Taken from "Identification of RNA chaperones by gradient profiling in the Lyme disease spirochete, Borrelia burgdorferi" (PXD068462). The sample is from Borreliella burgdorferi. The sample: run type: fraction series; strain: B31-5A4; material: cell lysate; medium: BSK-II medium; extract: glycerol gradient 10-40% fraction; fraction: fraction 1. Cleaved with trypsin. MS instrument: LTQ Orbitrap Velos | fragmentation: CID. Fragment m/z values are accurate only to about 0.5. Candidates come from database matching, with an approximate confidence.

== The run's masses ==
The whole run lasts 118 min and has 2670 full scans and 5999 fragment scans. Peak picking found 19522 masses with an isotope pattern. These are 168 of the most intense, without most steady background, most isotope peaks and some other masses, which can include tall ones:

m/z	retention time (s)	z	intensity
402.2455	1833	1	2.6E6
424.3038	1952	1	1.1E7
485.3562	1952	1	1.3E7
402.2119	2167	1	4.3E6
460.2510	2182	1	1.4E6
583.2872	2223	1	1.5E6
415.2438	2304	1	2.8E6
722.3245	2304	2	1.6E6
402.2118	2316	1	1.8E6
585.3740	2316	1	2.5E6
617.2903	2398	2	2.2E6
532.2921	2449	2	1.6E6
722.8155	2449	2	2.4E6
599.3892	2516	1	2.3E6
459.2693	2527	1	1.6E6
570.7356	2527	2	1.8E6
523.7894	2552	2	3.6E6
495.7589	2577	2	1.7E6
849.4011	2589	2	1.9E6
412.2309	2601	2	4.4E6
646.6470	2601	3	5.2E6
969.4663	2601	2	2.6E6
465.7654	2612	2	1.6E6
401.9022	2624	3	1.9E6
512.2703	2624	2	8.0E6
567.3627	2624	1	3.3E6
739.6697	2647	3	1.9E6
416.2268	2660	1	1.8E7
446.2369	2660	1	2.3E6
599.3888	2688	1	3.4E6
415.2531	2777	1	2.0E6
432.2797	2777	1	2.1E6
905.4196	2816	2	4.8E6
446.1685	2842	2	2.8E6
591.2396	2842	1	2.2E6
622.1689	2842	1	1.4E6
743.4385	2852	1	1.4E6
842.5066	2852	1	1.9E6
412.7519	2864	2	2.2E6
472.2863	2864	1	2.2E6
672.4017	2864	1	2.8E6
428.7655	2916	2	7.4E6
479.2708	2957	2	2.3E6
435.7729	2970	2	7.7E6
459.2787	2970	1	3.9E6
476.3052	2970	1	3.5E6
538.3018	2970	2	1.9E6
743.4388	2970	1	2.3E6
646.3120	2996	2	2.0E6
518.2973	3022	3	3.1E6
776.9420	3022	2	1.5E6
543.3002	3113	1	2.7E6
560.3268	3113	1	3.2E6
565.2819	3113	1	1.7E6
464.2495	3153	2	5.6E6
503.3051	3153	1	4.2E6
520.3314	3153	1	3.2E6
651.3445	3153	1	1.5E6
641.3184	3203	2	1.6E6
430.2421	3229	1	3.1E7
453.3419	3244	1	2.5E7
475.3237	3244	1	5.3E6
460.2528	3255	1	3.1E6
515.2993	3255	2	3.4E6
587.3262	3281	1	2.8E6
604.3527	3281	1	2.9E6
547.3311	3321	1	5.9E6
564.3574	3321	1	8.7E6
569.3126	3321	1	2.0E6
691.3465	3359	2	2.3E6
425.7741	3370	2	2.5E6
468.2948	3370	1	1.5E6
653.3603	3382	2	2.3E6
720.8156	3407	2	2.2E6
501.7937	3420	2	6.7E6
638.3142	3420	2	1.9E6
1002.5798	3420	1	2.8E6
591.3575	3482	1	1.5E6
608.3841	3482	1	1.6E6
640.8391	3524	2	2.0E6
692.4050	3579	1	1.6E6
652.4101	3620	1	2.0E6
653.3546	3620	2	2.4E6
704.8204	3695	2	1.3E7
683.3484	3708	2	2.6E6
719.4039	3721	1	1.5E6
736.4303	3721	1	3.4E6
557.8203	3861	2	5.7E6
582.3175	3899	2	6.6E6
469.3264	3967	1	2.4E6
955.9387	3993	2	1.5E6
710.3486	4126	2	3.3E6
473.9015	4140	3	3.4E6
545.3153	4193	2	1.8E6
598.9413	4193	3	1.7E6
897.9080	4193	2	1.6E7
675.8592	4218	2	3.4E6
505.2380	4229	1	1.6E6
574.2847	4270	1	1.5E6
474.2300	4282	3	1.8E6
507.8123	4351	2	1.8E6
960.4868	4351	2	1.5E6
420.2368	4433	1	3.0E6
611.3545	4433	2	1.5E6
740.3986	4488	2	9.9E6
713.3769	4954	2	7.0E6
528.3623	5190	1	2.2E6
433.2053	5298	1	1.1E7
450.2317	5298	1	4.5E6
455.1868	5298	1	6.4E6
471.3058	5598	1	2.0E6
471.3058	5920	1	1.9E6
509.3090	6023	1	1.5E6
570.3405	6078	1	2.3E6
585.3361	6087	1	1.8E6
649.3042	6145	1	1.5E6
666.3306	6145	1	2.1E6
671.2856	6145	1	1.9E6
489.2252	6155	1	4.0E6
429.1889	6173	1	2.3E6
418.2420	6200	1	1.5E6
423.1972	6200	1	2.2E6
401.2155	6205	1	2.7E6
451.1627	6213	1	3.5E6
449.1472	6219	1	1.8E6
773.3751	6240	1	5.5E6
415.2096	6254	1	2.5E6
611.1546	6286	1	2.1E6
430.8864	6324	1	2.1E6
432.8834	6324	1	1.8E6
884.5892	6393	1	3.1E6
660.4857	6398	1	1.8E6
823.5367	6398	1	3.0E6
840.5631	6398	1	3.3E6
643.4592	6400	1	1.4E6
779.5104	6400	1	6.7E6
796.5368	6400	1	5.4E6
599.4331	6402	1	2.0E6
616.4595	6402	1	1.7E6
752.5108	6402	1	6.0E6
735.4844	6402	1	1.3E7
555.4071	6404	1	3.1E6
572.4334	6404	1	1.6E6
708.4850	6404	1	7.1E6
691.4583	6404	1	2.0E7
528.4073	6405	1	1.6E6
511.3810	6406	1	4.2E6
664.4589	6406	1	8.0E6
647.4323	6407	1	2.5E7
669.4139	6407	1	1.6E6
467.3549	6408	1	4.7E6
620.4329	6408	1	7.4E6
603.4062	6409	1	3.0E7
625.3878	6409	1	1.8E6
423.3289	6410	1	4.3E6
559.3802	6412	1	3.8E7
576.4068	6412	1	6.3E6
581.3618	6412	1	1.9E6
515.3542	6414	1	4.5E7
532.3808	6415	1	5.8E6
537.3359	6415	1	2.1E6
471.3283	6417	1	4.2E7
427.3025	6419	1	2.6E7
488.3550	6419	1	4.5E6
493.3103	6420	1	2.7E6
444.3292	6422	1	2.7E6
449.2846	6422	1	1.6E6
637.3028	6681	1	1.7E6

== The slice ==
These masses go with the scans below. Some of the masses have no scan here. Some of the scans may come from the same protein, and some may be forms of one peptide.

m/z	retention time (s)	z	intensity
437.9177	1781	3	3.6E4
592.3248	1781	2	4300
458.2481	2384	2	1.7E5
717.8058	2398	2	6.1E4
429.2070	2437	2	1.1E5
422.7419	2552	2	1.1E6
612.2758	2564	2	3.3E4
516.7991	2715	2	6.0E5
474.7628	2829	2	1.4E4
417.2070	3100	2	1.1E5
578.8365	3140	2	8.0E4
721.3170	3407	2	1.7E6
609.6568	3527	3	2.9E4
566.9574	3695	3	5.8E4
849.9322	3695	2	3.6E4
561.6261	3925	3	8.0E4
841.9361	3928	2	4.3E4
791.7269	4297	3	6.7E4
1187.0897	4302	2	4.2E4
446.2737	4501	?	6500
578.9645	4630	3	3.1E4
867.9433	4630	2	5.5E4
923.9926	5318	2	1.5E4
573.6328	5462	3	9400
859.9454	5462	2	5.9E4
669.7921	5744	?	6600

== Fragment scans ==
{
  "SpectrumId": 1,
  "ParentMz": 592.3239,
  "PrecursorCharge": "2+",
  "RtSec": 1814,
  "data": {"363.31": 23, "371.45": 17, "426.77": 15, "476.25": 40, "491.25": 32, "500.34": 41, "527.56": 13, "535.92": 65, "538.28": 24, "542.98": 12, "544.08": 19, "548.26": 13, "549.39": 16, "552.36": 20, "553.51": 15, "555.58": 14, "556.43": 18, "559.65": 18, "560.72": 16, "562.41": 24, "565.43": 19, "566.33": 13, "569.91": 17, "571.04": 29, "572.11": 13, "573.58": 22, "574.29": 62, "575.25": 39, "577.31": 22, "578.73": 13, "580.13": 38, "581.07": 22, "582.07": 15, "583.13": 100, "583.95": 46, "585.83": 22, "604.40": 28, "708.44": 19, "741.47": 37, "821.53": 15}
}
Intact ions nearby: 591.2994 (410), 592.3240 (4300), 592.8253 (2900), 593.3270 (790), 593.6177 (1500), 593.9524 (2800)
Rank 1: IAEEHKISTR
Probability correct: 0.99
Labelled peaks: 363.31 = y3 | 476.25 = y4 | 604.40 = y5 | 741.47 = y6 | 371.45 = y6^2 | 500.34 = y8^2 | 535.92 = y9^2 | 580.13 = b5 | 708.44 = b6 | 821.53 = b7 | 583.13 = prec-H2O^2

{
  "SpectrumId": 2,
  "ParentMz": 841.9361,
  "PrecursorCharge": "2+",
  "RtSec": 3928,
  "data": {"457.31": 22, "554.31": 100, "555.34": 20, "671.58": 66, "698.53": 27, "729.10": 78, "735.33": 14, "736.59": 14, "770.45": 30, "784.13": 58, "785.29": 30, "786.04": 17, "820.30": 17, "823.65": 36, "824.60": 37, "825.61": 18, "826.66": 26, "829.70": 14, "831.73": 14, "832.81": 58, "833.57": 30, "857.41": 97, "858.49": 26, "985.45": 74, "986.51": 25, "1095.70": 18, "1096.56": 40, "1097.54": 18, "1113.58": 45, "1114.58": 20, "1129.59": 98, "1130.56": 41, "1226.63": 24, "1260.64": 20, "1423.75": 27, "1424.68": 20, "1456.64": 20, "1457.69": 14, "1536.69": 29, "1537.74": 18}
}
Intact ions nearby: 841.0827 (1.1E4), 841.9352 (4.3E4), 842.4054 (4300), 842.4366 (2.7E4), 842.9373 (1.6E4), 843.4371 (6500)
Rank 1: ILDDIQKSTDMYIK
Probability correct: 0.99
Labelled peaks: 554.31 = y4 | 770.45 = y6 | 857.41 = y7 | 985.45 = y8 | 1113.58 = y9 | 1226.63 = y10 | 671.58 = y11^2 | 1456.64 = y12 | 729.10 = y12^2 | 457.31 = b4 | 698.53 = b6 | 826.66 = b7 | 1129.59 = b10 | 1260.64 = b11 | 1423.75 = b12 | 1536.69 = b13 | 1095.70 = y9-H2O | 832.81 = prec-H2O^2 | 555.34 = y4 M+1 | 858.49 = y7 M+1 | 986.51 = y8 M+1 | 1114.58 = y9 M+1 | 1130.56 = b10 M+1 | 1424.68 = b12 M+1 | 1457.69 = y12 M+1 | 1537.74 = b13 M+1

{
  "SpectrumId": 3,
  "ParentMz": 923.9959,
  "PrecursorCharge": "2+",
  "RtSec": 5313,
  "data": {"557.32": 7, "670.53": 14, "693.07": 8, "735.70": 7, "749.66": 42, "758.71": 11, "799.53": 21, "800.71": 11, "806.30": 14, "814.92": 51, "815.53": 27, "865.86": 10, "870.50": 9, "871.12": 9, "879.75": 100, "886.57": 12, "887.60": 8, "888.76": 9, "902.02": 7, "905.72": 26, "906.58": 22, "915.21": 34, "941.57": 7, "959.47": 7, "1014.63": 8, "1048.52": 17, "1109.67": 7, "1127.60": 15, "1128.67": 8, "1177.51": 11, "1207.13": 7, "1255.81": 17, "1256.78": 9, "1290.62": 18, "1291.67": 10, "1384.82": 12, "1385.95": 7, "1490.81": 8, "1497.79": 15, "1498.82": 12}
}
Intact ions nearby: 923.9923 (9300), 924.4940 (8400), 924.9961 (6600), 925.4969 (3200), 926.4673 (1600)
Rank 1: KIDSILESKIQEIMEA
Probability correct: 0.99
Labelled peaks: 1048.52 = y9 | 1177.51 = y10 | 1290.62 = y11 | 1490.81 = y13 | 557.32 = b5 | 670.53 = b6 | 799.53 = b7 | 886.57 = b8 | 1014.63 = b9 | 1127.60 = b10 | 1255.81 = b11 | 1384.82 = b12 | 693.07 = b12^2 | 1497.79 = b13 | 749.66 = b13^2 | 814.92 = b14^2 | 879.75 = b15^2 | 1109.67 = b10-H2O | 915.21 = prec-H2O^2 | 800.71 = b7 M+1 | 887.60 = b8 M+1 | 1128.67 = b10 M+1 | 1256.78 = b11 M+1 | 1291.67 = y11 M+1 | 1385.95 = b12 M+1 | 1498.82 = b13 M+1

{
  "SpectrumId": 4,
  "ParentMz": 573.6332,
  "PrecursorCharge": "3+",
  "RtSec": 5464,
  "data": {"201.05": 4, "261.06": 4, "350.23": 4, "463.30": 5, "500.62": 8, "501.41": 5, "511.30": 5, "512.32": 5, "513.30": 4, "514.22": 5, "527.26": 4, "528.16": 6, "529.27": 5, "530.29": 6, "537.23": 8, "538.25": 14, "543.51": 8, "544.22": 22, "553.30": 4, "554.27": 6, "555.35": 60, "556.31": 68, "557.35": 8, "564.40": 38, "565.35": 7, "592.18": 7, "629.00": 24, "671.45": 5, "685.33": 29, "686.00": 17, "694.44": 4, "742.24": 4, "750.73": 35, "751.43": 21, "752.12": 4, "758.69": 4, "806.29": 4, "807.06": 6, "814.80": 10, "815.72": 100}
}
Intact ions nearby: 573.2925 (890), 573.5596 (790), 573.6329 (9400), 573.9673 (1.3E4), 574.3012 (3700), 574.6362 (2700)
Compared with scan 3, the neutral mass is about 128.10 Da lighter. Shifted by that mass, divided by the ion's charge: that scan's b7 to 671.45 (b6 here), b12^2 to 629.00 (b11^2 here), b13^2 to 685.33 (b12^2 here), b14^2 to 750.73 (b13^2 here), b15^2 to 815.72 (b14^2 here).
Rank 1: IDSILESKIQEIMEA
Probability correct: 0.99
Labelled peaks: 350.23 = y3 | 463.30 = y4 | 592.18 = y5 | 671.45 = b6 | 564.40 = b10^2 | 629.00 = b11^2 | 685.33 = b12^2 | 750.73 = b13^2 | 815.72 = b14^2 | 555.35 = b10-H2O^2

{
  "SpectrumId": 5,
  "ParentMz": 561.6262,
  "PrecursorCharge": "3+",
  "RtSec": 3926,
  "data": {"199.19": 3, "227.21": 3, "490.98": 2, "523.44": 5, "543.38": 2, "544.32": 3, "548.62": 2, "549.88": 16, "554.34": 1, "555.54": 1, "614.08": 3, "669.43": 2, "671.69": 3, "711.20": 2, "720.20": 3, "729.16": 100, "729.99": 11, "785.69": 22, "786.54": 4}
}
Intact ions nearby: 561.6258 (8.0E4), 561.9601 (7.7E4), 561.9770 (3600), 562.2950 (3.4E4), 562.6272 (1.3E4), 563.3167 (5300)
Same neutral mass as scan 2, in a different charge state and at about the same time. Recurring here: scan 2's y4, y11^2 and y12^2.
Rank 1: ILDDIQKSTDMYIK
Probability correct: 0.90
Labelled peaks: 554.34 = y4 | 669.43 = y5 | 614.08 = y10^2 | 671.69 = y11^2 | 729.16 = y12^2 | 785.69 = y13^2 | 227.21 = b2 | 199.19 = a2

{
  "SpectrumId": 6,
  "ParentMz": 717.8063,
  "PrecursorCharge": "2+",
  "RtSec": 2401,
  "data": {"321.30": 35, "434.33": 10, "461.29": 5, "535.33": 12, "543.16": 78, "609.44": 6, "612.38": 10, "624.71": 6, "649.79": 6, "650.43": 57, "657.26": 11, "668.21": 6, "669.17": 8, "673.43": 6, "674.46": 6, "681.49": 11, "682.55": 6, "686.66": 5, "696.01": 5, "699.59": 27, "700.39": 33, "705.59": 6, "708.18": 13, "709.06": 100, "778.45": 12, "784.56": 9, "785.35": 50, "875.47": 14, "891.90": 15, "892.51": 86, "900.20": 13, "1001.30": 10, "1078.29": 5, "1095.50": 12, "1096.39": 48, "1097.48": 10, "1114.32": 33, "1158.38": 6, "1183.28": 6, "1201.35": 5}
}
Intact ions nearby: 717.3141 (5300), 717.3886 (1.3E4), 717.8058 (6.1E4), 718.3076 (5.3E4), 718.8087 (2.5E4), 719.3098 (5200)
Rank 1: unknown

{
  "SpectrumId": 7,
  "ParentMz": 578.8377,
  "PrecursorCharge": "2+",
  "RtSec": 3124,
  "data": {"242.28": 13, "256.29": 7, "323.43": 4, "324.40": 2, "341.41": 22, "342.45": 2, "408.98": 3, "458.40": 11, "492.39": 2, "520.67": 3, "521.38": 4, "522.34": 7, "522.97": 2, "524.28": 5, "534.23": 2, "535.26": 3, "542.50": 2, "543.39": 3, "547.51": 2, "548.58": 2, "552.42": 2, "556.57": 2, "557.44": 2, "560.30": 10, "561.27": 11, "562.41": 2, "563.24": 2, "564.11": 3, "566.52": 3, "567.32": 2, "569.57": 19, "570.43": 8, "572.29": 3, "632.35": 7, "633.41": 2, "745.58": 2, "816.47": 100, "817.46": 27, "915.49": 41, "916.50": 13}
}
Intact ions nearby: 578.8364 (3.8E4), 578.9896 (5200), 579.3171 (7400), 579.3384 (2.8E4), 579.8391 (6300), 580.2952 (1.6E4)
Rank 1: IKVPNLTSER
Probability correct: 0.99
Labelled peaks: 492.39 = y4 | 816.47 = y7 | 408.98 = y7^2 | 915.49 = y8 | 458.40 = y8^2 | 522.34 = y9^2 | 242.28 = b2 | 341.41 = b3 | 552.42 = b5 | 323.43 = b3-H2O | 535.26 = b5-NH3 | 569.57 = prec-H2O^2 | 817.46 = y7 M+1 | 916.50 = y8 M+1

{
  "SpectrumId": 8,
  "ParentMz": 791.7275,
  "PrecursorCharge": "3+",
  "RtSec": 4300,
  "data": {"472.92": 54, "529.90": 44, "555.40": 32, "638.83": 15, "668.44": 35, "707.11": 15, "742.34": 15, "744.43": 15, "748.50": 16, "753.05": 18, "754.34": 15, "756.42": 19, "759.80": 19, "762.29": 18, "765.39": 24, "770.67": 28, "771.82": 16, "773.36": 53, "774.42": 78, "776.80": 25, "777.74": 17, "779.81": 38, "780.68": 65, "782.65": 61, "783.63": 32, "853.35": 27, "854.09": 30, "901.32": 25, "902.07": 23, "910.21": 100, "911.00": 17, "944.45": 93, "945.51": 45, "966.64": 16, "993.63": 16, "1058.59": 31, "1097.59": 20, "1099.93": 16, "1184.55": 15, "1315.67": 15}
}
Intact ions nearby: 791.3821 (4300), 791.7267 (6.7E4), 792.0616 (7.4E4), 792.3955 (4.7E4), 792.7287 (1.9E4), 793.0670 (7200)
Rank 1: IEQAILNSDLSMNPSNDGSVIR
Probability correct: 0.90
Labelled peaks: 944.45 = y9 | 472.92 = y9^2 | 1058.59 = y10 | 529.90 = y10^2 | 638.83 = y12^2 | 753.05 = y14^2 | 853.35 = y16^2 | 910.21 = y17^2 | 966.64 = y18^2 | 555.40 = b5 | 668.44 = b6 | 1097.59 = b10 | 1184.55 = b11 | 1315.67 = b12 | 1099.93 = b21^2 | 742.34 = y7-H2O | 765.39 = b7-NH3 | 945.51 = y9 M+1

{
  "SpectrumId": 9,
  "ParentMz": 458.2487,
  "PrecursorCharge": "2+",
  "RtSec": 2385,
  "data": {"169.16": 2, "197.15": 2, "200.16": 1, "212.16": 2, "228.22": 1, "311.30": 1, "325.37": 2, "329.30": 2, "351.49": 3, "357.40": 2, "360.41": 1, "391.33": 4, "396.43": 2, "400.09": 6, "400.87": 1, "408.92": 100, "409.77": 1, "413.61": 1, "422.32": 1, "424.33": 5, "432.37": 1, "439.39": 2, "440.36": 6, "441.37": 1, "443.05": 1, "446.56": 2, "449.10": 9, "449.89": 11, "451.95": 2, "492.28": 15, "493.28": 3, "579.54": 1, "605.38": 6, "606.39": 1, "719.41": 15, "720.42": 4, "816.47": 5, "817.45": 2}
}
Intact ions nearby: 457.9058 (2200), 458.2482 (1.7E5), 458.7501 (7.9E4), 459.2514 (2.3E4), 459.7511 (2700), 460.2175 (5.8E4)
Against scan 7, the neutral mass is about 241.18 Da lighter. The peaks in common include that scan's y4, y7 and y7^2.
Rank 1: VPNLTSER
Probability correct: 0.99
Labelled peaks: 391.33 = y3 | 492.28 = y4 | 605.38 = y5 | 719.41 = y6 | 816.47 = y7 | 408.92 = y7^2 | 424.33 = b4 | 449.10 = prec-H2O^2 | 493.28 = y4 M+1 | 606.39 = y5 M+1 | 720.42 = y6 M+1 | 817.45 = y7 M+1

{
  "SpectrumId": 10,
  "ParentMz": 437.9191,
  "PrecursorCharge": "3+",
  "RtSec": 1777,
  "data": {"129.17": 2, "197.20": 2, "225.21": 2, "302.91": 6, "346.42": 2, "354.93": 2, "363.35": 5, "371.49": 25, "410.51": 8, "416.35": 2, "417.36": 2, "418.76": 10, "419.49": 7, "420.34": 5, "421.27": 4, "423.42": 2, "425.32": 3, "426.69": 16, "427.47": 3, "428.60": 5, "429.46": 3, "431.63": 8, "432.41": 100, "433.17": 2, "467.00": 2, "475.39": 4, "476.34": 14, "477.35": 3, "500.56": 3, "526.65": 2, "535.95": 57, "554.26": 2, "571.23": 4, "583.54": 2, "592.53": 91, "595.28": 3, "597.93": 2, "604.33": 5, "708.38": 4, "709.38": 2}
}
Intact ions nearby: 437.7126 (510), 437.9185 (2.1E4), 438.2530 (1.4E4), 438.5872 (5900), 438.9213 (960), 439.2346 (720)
Compared with scan 1, the neutral mass is about 128.10 Da heavier. Shared peaks include that scan's y3, y4, y5, y6^2, y8^2 and y9^2. Moved by the same mass: that scan's b5 to 708.38 (b6 here).
Rank 1: KIAEEHKISTR
Probability correct: 0.99
Labelled peaks: 363.35 = y3 | 476.34 = y4 | 604.33 = y5 | 302.91 = y5^2 | 371.49 = y6^2 | 500.56 = y8^2 | 535.95 = y9^2 | 592.53 = y10^2 | 571.23 = b5 | 708.38 = b6 | 418.76 = b7^2 | 475.39 = b8^2 | 426.69 = y7-H2O^2 | 425.32 = b4-NH3 | 477.35 = y4 M+1 | 709.38 = b6 M+1

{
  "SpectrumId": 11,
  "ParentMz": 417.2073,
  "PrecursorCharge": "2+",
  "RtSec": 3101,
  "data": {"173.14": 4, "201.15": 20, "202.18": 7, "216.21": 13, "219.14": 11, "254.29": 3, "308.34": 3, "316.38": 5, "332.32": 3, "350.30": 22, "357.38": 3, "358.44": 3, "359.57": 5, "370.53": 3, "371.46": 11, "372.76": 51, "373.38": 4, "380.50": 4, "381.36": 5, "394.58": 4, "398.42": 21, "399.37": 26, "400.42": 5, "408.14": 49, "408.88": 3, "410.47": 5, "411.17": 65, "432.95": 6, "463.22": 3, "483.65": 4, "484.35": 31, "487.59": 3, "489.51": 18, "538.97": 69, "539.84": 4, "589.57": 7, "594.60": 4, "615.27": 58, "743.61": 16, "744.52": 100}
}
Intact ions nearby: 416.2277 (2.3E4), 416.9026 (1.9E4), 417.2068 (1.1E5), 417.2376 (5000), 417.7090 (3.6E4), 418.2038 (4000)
Rank 1: IQEIMEA
Probability correct: 0.95
Labelled peaks: 219.14 = y2 | 350.30 = y3 | 463.22 = y4 | 371.46 = b3 | 484.35 = b4 | 615.27 = b5 | 744.52 = b6 | 201.15 = y2-H2O | 332.32 = y3-H2O | 408.14 = prec-H2O^2

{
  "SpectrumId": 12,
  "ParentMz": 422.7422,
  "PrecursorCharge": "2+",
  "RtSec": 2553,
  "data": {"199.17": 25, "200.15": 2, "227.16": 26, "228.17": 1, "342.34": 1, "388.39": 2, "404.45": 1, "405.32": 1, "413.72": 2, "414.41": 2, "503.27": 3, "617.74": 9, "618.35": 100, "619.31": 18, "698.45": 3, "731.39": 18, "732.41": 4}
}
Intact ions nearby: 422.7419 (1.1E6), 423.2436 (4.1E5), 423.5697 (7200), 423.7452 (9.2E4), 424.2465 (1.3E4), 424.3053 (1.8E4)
Relative to scan 2, the neutral mass is about 838.39 Da lighter. Recurring here: that scan's b6. Shifted by that mass: scan 2's y10 to 388.39 (y3 here), y12 to 618.35 (y5 here).
Rank 1: ILDDIQK
Probability correct: 0.99
Labelled peaks: 388.39 = y3 | 503.27 = y4 | 618.35 = y5 | 731.39 = y6 | 227.16 = b2 | 342.34 = b3 | 698.45 = b6 | 199.17 = a2 | 413.72 = prec-H2O^2 | 619.31 = y5 M+1 | 732.41 = y6 M+1

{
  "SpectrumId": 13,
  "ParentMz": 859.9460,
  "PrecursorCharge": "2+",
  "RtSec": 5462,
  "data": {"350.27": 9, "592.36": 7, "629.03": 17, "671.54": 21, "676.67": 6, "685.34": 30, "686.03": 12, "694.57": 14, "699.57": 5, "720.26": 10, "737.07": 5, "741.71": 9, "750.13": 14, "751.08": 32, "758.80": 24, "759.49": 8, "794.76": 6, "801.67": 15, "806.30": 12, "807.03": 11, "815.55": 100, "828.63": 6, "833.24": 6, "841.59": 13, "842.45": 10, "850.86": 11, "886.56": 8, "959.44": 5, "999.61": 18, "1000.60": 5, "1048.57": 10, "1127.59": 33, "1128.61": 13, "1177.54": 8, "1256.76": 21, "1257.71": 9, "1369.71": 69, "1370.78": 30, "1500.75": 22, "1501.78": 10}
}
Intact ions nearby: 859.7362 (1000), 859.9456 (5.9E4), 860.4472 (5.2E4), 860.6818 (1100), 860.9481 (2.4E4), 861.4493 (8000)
The same neutral mass as scan 4, in a different charge state and at about the same time. The peaks in common include scan 4's b6, b11^2, b12^2, b13^2, b14^2, y3 and y5.
Rank 1: IDSILESKIQEIMEA
Probability correct: 0.99
Labelled peaks: 350.27 = y3 | 592.36 = y5 | 720.26 = y6 | 833.24 = y7 | 1048.57 = y9 | 1177.54 = y10 | 671.54 = b6 | 886.56 = b8 | 999.61 = b9 | 1127.59 = b10 | 1256.76 = b11 | 629.03 = b11^2 | 1369.71 = b12 | 685.34 = b12^2 | 1500.75 = b13 | 751.08 = b13^2 | 815.55 = b14^2 | 737.07 = y13-H2O^2 | 850.86 = prec-H2O^2 | 1000.60 = b9 M+1 | 1128.61 = b10 M+1 | 1257.71 = b11 M+1 | 1370.78 = b12 M+1 | 1501.78 = b13 M+1

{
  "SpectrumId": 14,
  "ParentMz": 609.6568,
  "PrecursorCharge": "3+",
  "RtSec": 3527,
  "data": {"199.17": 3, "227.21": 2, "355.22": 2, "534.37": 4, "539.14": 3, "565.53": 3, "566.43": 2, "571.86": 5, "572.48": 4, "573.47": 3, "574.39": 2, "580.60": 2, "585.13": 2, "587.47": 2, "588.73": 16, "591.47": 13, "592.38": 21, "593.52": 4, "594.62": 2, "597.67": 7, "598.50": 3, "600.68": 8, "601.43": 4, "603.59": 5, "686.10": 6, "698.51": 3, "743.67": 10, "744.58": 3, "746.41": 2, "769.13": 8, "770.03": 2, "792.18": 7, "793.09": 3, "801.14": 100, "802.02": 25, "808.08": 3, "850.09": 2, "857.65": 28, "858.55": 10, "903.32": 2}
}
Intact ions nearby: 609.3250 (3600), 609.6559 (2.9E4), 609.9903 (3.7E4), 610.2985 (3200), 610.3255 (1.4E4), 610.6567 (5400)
Relative to scan 5, the neutral mass is about 144.09 Da heavier. The peaks in common include that scan's b2. Shifted by that mass, divided by the ion's charge: that scan's y10^2 to 686.10 (y11^2 here), y11^2 to 743.67 (y12^2 here), y12^2 to 801.14 (y13^2 here), y13^2 to 857.65 (y14^2 here).
Rank 1: ILDDIQKSTDM(+15.99)YIKK
Probability correct: 0.90
Labelled peaks: 686.10 = y11^2 | 743.67 = y12^2 | 801.14 = y13^2 | 857.65 = y14^2 | 227.21 = b2 | 199.17 = a2

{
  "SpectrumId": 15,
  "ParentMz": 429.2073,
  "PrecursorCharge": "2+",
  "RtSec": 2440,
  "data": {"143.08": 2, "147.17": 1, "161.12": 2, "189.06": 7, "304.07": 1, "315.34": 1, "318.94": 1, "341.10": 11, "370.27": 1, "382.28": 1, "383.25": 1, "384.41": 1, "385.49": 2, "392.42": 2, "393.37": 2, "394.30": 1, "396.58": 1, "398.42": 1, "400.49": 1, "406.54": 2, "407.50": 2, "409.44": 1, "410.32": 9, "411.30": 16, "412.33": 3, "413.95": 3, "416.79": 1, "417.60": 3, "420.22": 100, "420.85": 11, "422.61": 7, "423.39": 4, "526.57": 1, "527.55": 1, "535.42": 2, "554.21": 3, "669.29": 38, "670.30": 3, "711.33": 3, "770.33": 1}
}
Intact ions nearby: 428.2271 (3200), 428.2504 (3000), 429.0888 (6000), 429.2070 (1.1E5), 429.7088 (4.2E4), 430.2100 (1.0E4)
Rank 1: STDMYIK
Probability correct: 0.95
Labelled peaks: 554.21 = y4 | 669.29 = y5 | 189.06 = b2 | 711.33 = b6 | 420.22 = prec-H2O^2 | 670.30 = y5 M+1

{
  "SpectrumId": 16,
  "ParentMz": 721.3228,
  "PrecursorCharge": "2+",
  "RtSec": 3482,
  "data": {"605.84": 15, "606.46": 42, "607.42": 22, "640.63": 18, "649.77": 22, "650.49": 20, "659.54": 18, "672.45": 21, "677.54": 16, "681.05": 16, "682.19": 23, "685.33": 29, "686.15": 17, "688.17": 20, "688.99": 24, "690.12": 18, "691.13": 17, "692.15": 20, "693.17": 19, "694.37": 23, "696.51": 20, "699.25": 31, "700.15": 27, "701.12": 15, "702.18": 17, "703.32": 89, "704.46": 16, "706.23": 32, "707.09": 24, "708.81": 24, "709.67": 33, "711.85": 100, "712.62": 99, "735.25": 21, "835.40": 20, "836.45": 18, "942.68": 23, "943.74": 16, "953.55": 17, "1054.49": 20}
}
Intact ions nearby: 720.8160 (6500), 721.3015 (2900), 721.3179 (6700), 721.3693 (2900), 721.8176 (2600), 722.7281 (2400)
Rank 1: unassigned

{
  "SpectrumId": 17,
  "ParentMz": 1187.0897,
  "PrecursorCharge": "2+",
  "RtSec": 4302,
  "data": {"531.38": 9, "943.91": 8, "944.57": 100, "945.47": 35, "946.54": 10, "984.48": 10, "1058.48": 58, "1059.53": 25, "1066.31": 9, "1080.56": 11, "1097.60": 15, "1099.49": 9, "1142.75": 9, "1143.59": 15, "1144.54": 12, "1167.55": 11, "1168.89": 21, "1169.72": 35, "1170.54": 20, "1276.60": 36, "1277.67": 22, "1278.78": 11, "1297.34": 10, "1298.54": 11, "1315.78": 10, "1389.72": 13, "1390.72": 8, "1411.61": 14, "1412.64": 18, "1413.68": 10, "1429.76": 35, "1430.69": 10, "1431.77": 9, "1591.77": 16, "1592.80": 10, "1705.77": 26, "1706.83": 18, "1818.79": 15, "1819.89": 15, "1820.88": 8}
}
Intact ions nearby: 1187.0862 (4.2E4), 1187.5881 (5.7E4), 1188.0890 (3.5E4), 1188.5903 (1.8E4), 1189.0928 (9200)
Same neutral mass as scan 8, in a different charge state and at about the same time. The peaks in common include scan 8's b10, b12, y9 and y10.
Rank 1: IEQAILNSDLSMNPSNDGSVIR
Probability correct: 0.90
Labelled peaks: 531.38 = y5 | 944.57 = y9 | 1058.48 = y10 | 1276.60 = y12 | 1389.72 = y13 | 1591.77 = y15 | 1705.77 = y16 | 1818.79 = y17 | 1066.31 = y20^2 | 984.48 = b9 | 1097.60 = b10 | 1315.78 = b12 | 1429.76 = b13 | 1080.56 = b10-NH3 | 1167.55 = b11-NH3 | 1411.61 = b13-H2O | 1412.64 = b13-NH3 | 945.47 = y9 M+1 | 1059.53 = y10 M+1 | 1277.67 = y12 M+1 | 1390.72 = y13 M+1 | 1413.68 = b13-NH3 M+1 | 1430.69 = b13 M+1 | 1592.80 = y15 M+1 | 1706.83 = y16 M+1 | 1819.89 = y17 M+1

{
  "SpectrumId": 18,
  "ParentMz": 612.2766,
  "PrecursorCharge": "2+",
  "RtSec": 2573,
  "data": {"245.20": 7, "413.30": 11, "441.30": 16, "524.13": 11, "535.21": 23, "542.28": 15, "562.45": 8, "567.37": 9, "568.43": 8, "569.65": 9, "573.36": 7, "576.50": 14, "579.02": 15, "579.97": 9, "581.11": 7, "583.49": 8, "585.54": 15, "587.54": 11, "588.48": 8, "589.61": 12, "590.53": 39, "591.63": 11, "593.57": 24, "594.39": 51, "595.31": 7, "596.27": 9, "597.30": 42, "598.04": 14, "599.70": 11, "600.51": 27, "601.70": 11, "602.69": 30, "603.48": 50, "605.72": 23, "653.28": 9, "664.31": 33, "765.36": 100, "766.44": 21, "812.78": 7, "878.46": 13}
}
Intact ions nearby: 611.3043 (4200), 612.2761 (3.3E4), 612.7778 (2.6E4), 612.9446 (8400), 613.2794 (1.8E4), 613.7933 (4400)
Rank 1: ESEITEDC(+57.02)LK
Probability correct: 0.90
Labelled peaks: 535.21 = y4 | 664.31 = y5 | 765.36 = y6 | 878.46 = y7 | 441.30 = b4-H2O | 542.28 = b5-H2O | 603.48 = prec-H2O^2 | 766.44 = y6 M+1

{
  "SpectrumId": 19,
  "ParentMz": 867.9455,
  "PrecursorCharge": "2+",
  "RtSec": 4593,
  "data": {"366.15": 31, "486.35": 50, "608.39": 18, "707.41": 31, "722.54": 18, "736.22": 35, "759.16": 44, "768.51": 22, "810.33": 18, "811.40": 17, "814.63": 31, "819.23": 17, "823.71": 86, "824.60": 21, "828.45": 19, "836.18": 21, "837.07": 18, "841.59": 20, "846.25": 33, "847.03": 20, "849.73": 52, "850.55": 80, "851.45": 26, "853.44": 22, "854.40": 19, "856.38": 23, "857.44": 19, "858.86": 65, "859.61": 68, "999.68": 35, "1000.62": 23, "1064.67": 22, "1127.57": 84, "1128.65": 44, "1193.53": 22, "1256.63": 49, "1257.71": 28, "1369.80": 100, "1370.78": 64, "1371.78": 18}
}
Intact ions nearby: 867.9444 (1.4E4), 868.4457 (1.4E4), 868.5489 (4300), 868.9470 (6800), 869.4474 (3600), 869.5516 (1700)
Against scan 4, the neutral mass is about 16.00 Da heavier. Shifted by that mass, divided by the ion's charge: scan 4's b13^2 to 759.16, b14^2 to 823.71, y3 to 366.15, y5 to 608.39.
Rank 1: IDSILESKIQEIM(+15.99)EA
Probability correct: 0.99
Labelled peaks: 366.15 = y3 | 608.39 = y5 | 736.22 = y6 | 849.73 = y7 | 1064.67 = y9 | 1193.53 = y10 | 999.68 = b9 | 1127.57 = b10 | 1256.63 = b11 | 1369.80 = b12 | 759.16 = b13^2 | 823.71 = b14^2 | 858.86 = prec-H2O^2 | 1000.62 = b9 M+1 | 1128.65 = b10 M+1 | 1257.71 = b11 M+1 | 1370.78 = b12 M+1

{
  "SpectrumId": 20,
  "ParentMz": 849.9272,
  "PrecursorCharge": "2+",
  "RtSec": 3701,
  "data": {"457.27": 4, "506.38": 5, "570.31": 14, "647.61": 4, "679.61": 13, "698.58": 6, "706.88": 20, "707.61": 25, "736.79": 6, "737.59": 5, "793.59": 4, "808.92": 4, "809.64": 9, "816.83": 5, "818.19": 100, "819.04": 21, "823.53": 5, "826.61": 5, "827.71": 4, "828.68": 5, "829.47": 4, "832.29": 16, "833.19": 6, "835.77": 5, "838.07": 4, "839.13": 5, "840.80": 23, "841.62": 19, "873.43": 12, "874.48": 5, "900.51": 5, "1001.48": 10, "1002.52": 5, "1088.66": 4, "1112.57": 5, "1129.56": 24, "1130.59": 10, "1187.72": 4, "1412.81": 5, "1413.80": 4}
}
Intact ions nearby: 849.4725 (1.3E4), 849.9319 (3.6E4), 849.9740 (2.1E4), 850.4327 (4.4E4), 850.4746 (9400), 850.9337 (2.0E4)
Compared with scan 2, the neutral mass is about 15.98 Da heavier. The peaks in common include that scan's b4 and b7. Moved by the same mass, divided by the ion's charge: that scan's y7 to 873.43, y8 to 1001.48, y11^2 to 679.61, y12^2 to 736.79.
Rank 1: ILDDIQKSTDM(+15.99)YIK
Probability correct: 0.90
Labelled peaks: 873.43 = y7 | 1001.48 = y8 | 679.61 = y11^2 | 736.79 = y12^2 | 793.59 = y13^2 | 457.27 = b4 | 826.61 = b7 | 570.31 = y4 or b5 | 1129.56 = y9 or b10 | 840.80 = prec-H2O^2 | 874.48 = y7 M+1 | 1002.52 = y8 M+1

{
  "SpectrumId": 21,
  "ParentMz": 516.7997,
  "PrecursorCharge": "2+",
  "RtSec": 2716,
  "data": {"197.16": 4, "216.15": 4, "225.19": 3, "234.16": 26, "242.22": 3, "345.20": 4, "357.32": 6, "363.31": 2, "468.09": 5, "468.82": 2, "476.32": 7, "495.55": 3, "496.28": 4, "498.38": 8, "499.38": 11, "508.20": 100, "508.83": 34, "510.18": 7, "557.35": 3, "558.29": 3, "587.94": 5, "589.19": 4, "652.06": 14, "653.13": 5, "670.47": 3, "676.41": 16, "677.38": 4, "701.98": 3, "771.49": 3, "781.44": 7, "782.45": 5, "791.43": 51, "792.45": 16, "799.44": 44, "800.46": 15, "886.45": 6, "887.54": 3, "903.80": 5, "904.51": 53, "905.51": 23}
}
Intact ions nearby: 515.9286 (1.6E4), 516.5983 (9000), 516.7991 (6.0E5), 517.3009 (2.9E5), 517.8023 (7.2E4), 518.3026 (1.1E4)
Compared with scan 3, the neutral mass is about 814.39 Da lighter. Recurring here: that scan's b5, b6 and b7. Moved by the same mass: scan 3's y9 to 234.16 (y2 here), y10 to 363.31 (y3 here), y11 to 476.32 (y4 here), y13 to 676.41 (y6 here).
Rank 1: KIDSILESK
Probability correct: 0.99
Labelled peaks: 234.16 = y2 | 363.31 = y3 | 476.32 = y4 | 676.41 = y6 | 791.43 = y7 | 904.51 = y8 | 242.22 = b2 | 357.32 = b3 | 557.35 = b5 | 670.47 = b6 | 799.44 = b7 | 216.15 = y2-H2O | 345.20 = y3-H2O | 225.19 = b2-NH3 | 781.44 = b7-H2O | 771.49 = a7 | 508.20 = prec-H2O^2 | 677.38 = y6 M+1 | 792.45 = y7 M+1 | 800.46 = b7 M+1 | 905.51 = y8 M+1

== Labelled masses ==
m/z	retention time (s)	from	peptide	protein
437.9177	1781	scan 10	KIAEEHKISTR	frr
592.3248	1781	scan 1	IAEEHKISTR	frr
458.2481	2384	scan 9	VPNLTSER	frr
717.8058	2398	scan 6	unlabelled	-
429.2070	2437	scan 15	STDMYIK	frr
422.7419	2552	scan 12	ILDDIQK	frr
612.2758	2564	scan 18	ESEITEDC(+57.02)LK	frr
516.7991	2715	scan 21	KIDSILESK	frr
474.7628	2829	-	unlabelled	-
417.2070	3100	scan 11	IQEIMEA	frr
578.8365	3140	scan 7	IKVPNLTSER	frr
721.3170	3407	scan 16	unlabelled	-
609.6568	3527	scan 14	ILDDIQKSTDM(+15.99)YIKK	frr
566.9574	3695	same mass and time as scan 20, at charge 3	ILDDIQKSTDM(+15.99)YIK	frr
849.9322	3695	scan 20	ILDDIQKSTDM(+15.99)YIK	frr
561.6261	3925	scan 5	ILDDIQKSTDMYIK	frr
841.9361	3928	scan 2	ILDDIQKSTDMYIK	frr
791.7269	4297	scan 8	IEQAILNSDLSMNPSNDGSVIR	frr
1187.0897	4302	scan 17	IEQAILNSDLSMNPSNDGSVIR	frr
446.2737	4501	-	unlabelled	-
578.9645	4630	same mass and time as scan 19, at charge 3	IDSILESKIQEIM(+15.99)EA	frr
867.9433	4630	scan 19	IDSILESKIQEIM(+15.99)EA	frr
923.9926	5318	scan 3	KIDSILESKIQEIMEA	frr
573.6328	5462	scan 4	IDSILESKIQEIMEA	frr
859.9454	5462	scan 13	IDSILESKIQEIMEA	frr
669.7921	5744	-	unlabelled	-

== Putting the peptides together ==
- Scans 1, 2, 3, 4, 5, 7, 8, 9, 10, 11, 12, 13, 14, 15, 17, 18, 19, 20 and 21: 14 peptides of Ribosome-recycling factor (frr, O51147). These scans cover residues 77-108, 118-128, 144-153 and 155-184 of its 184 residues.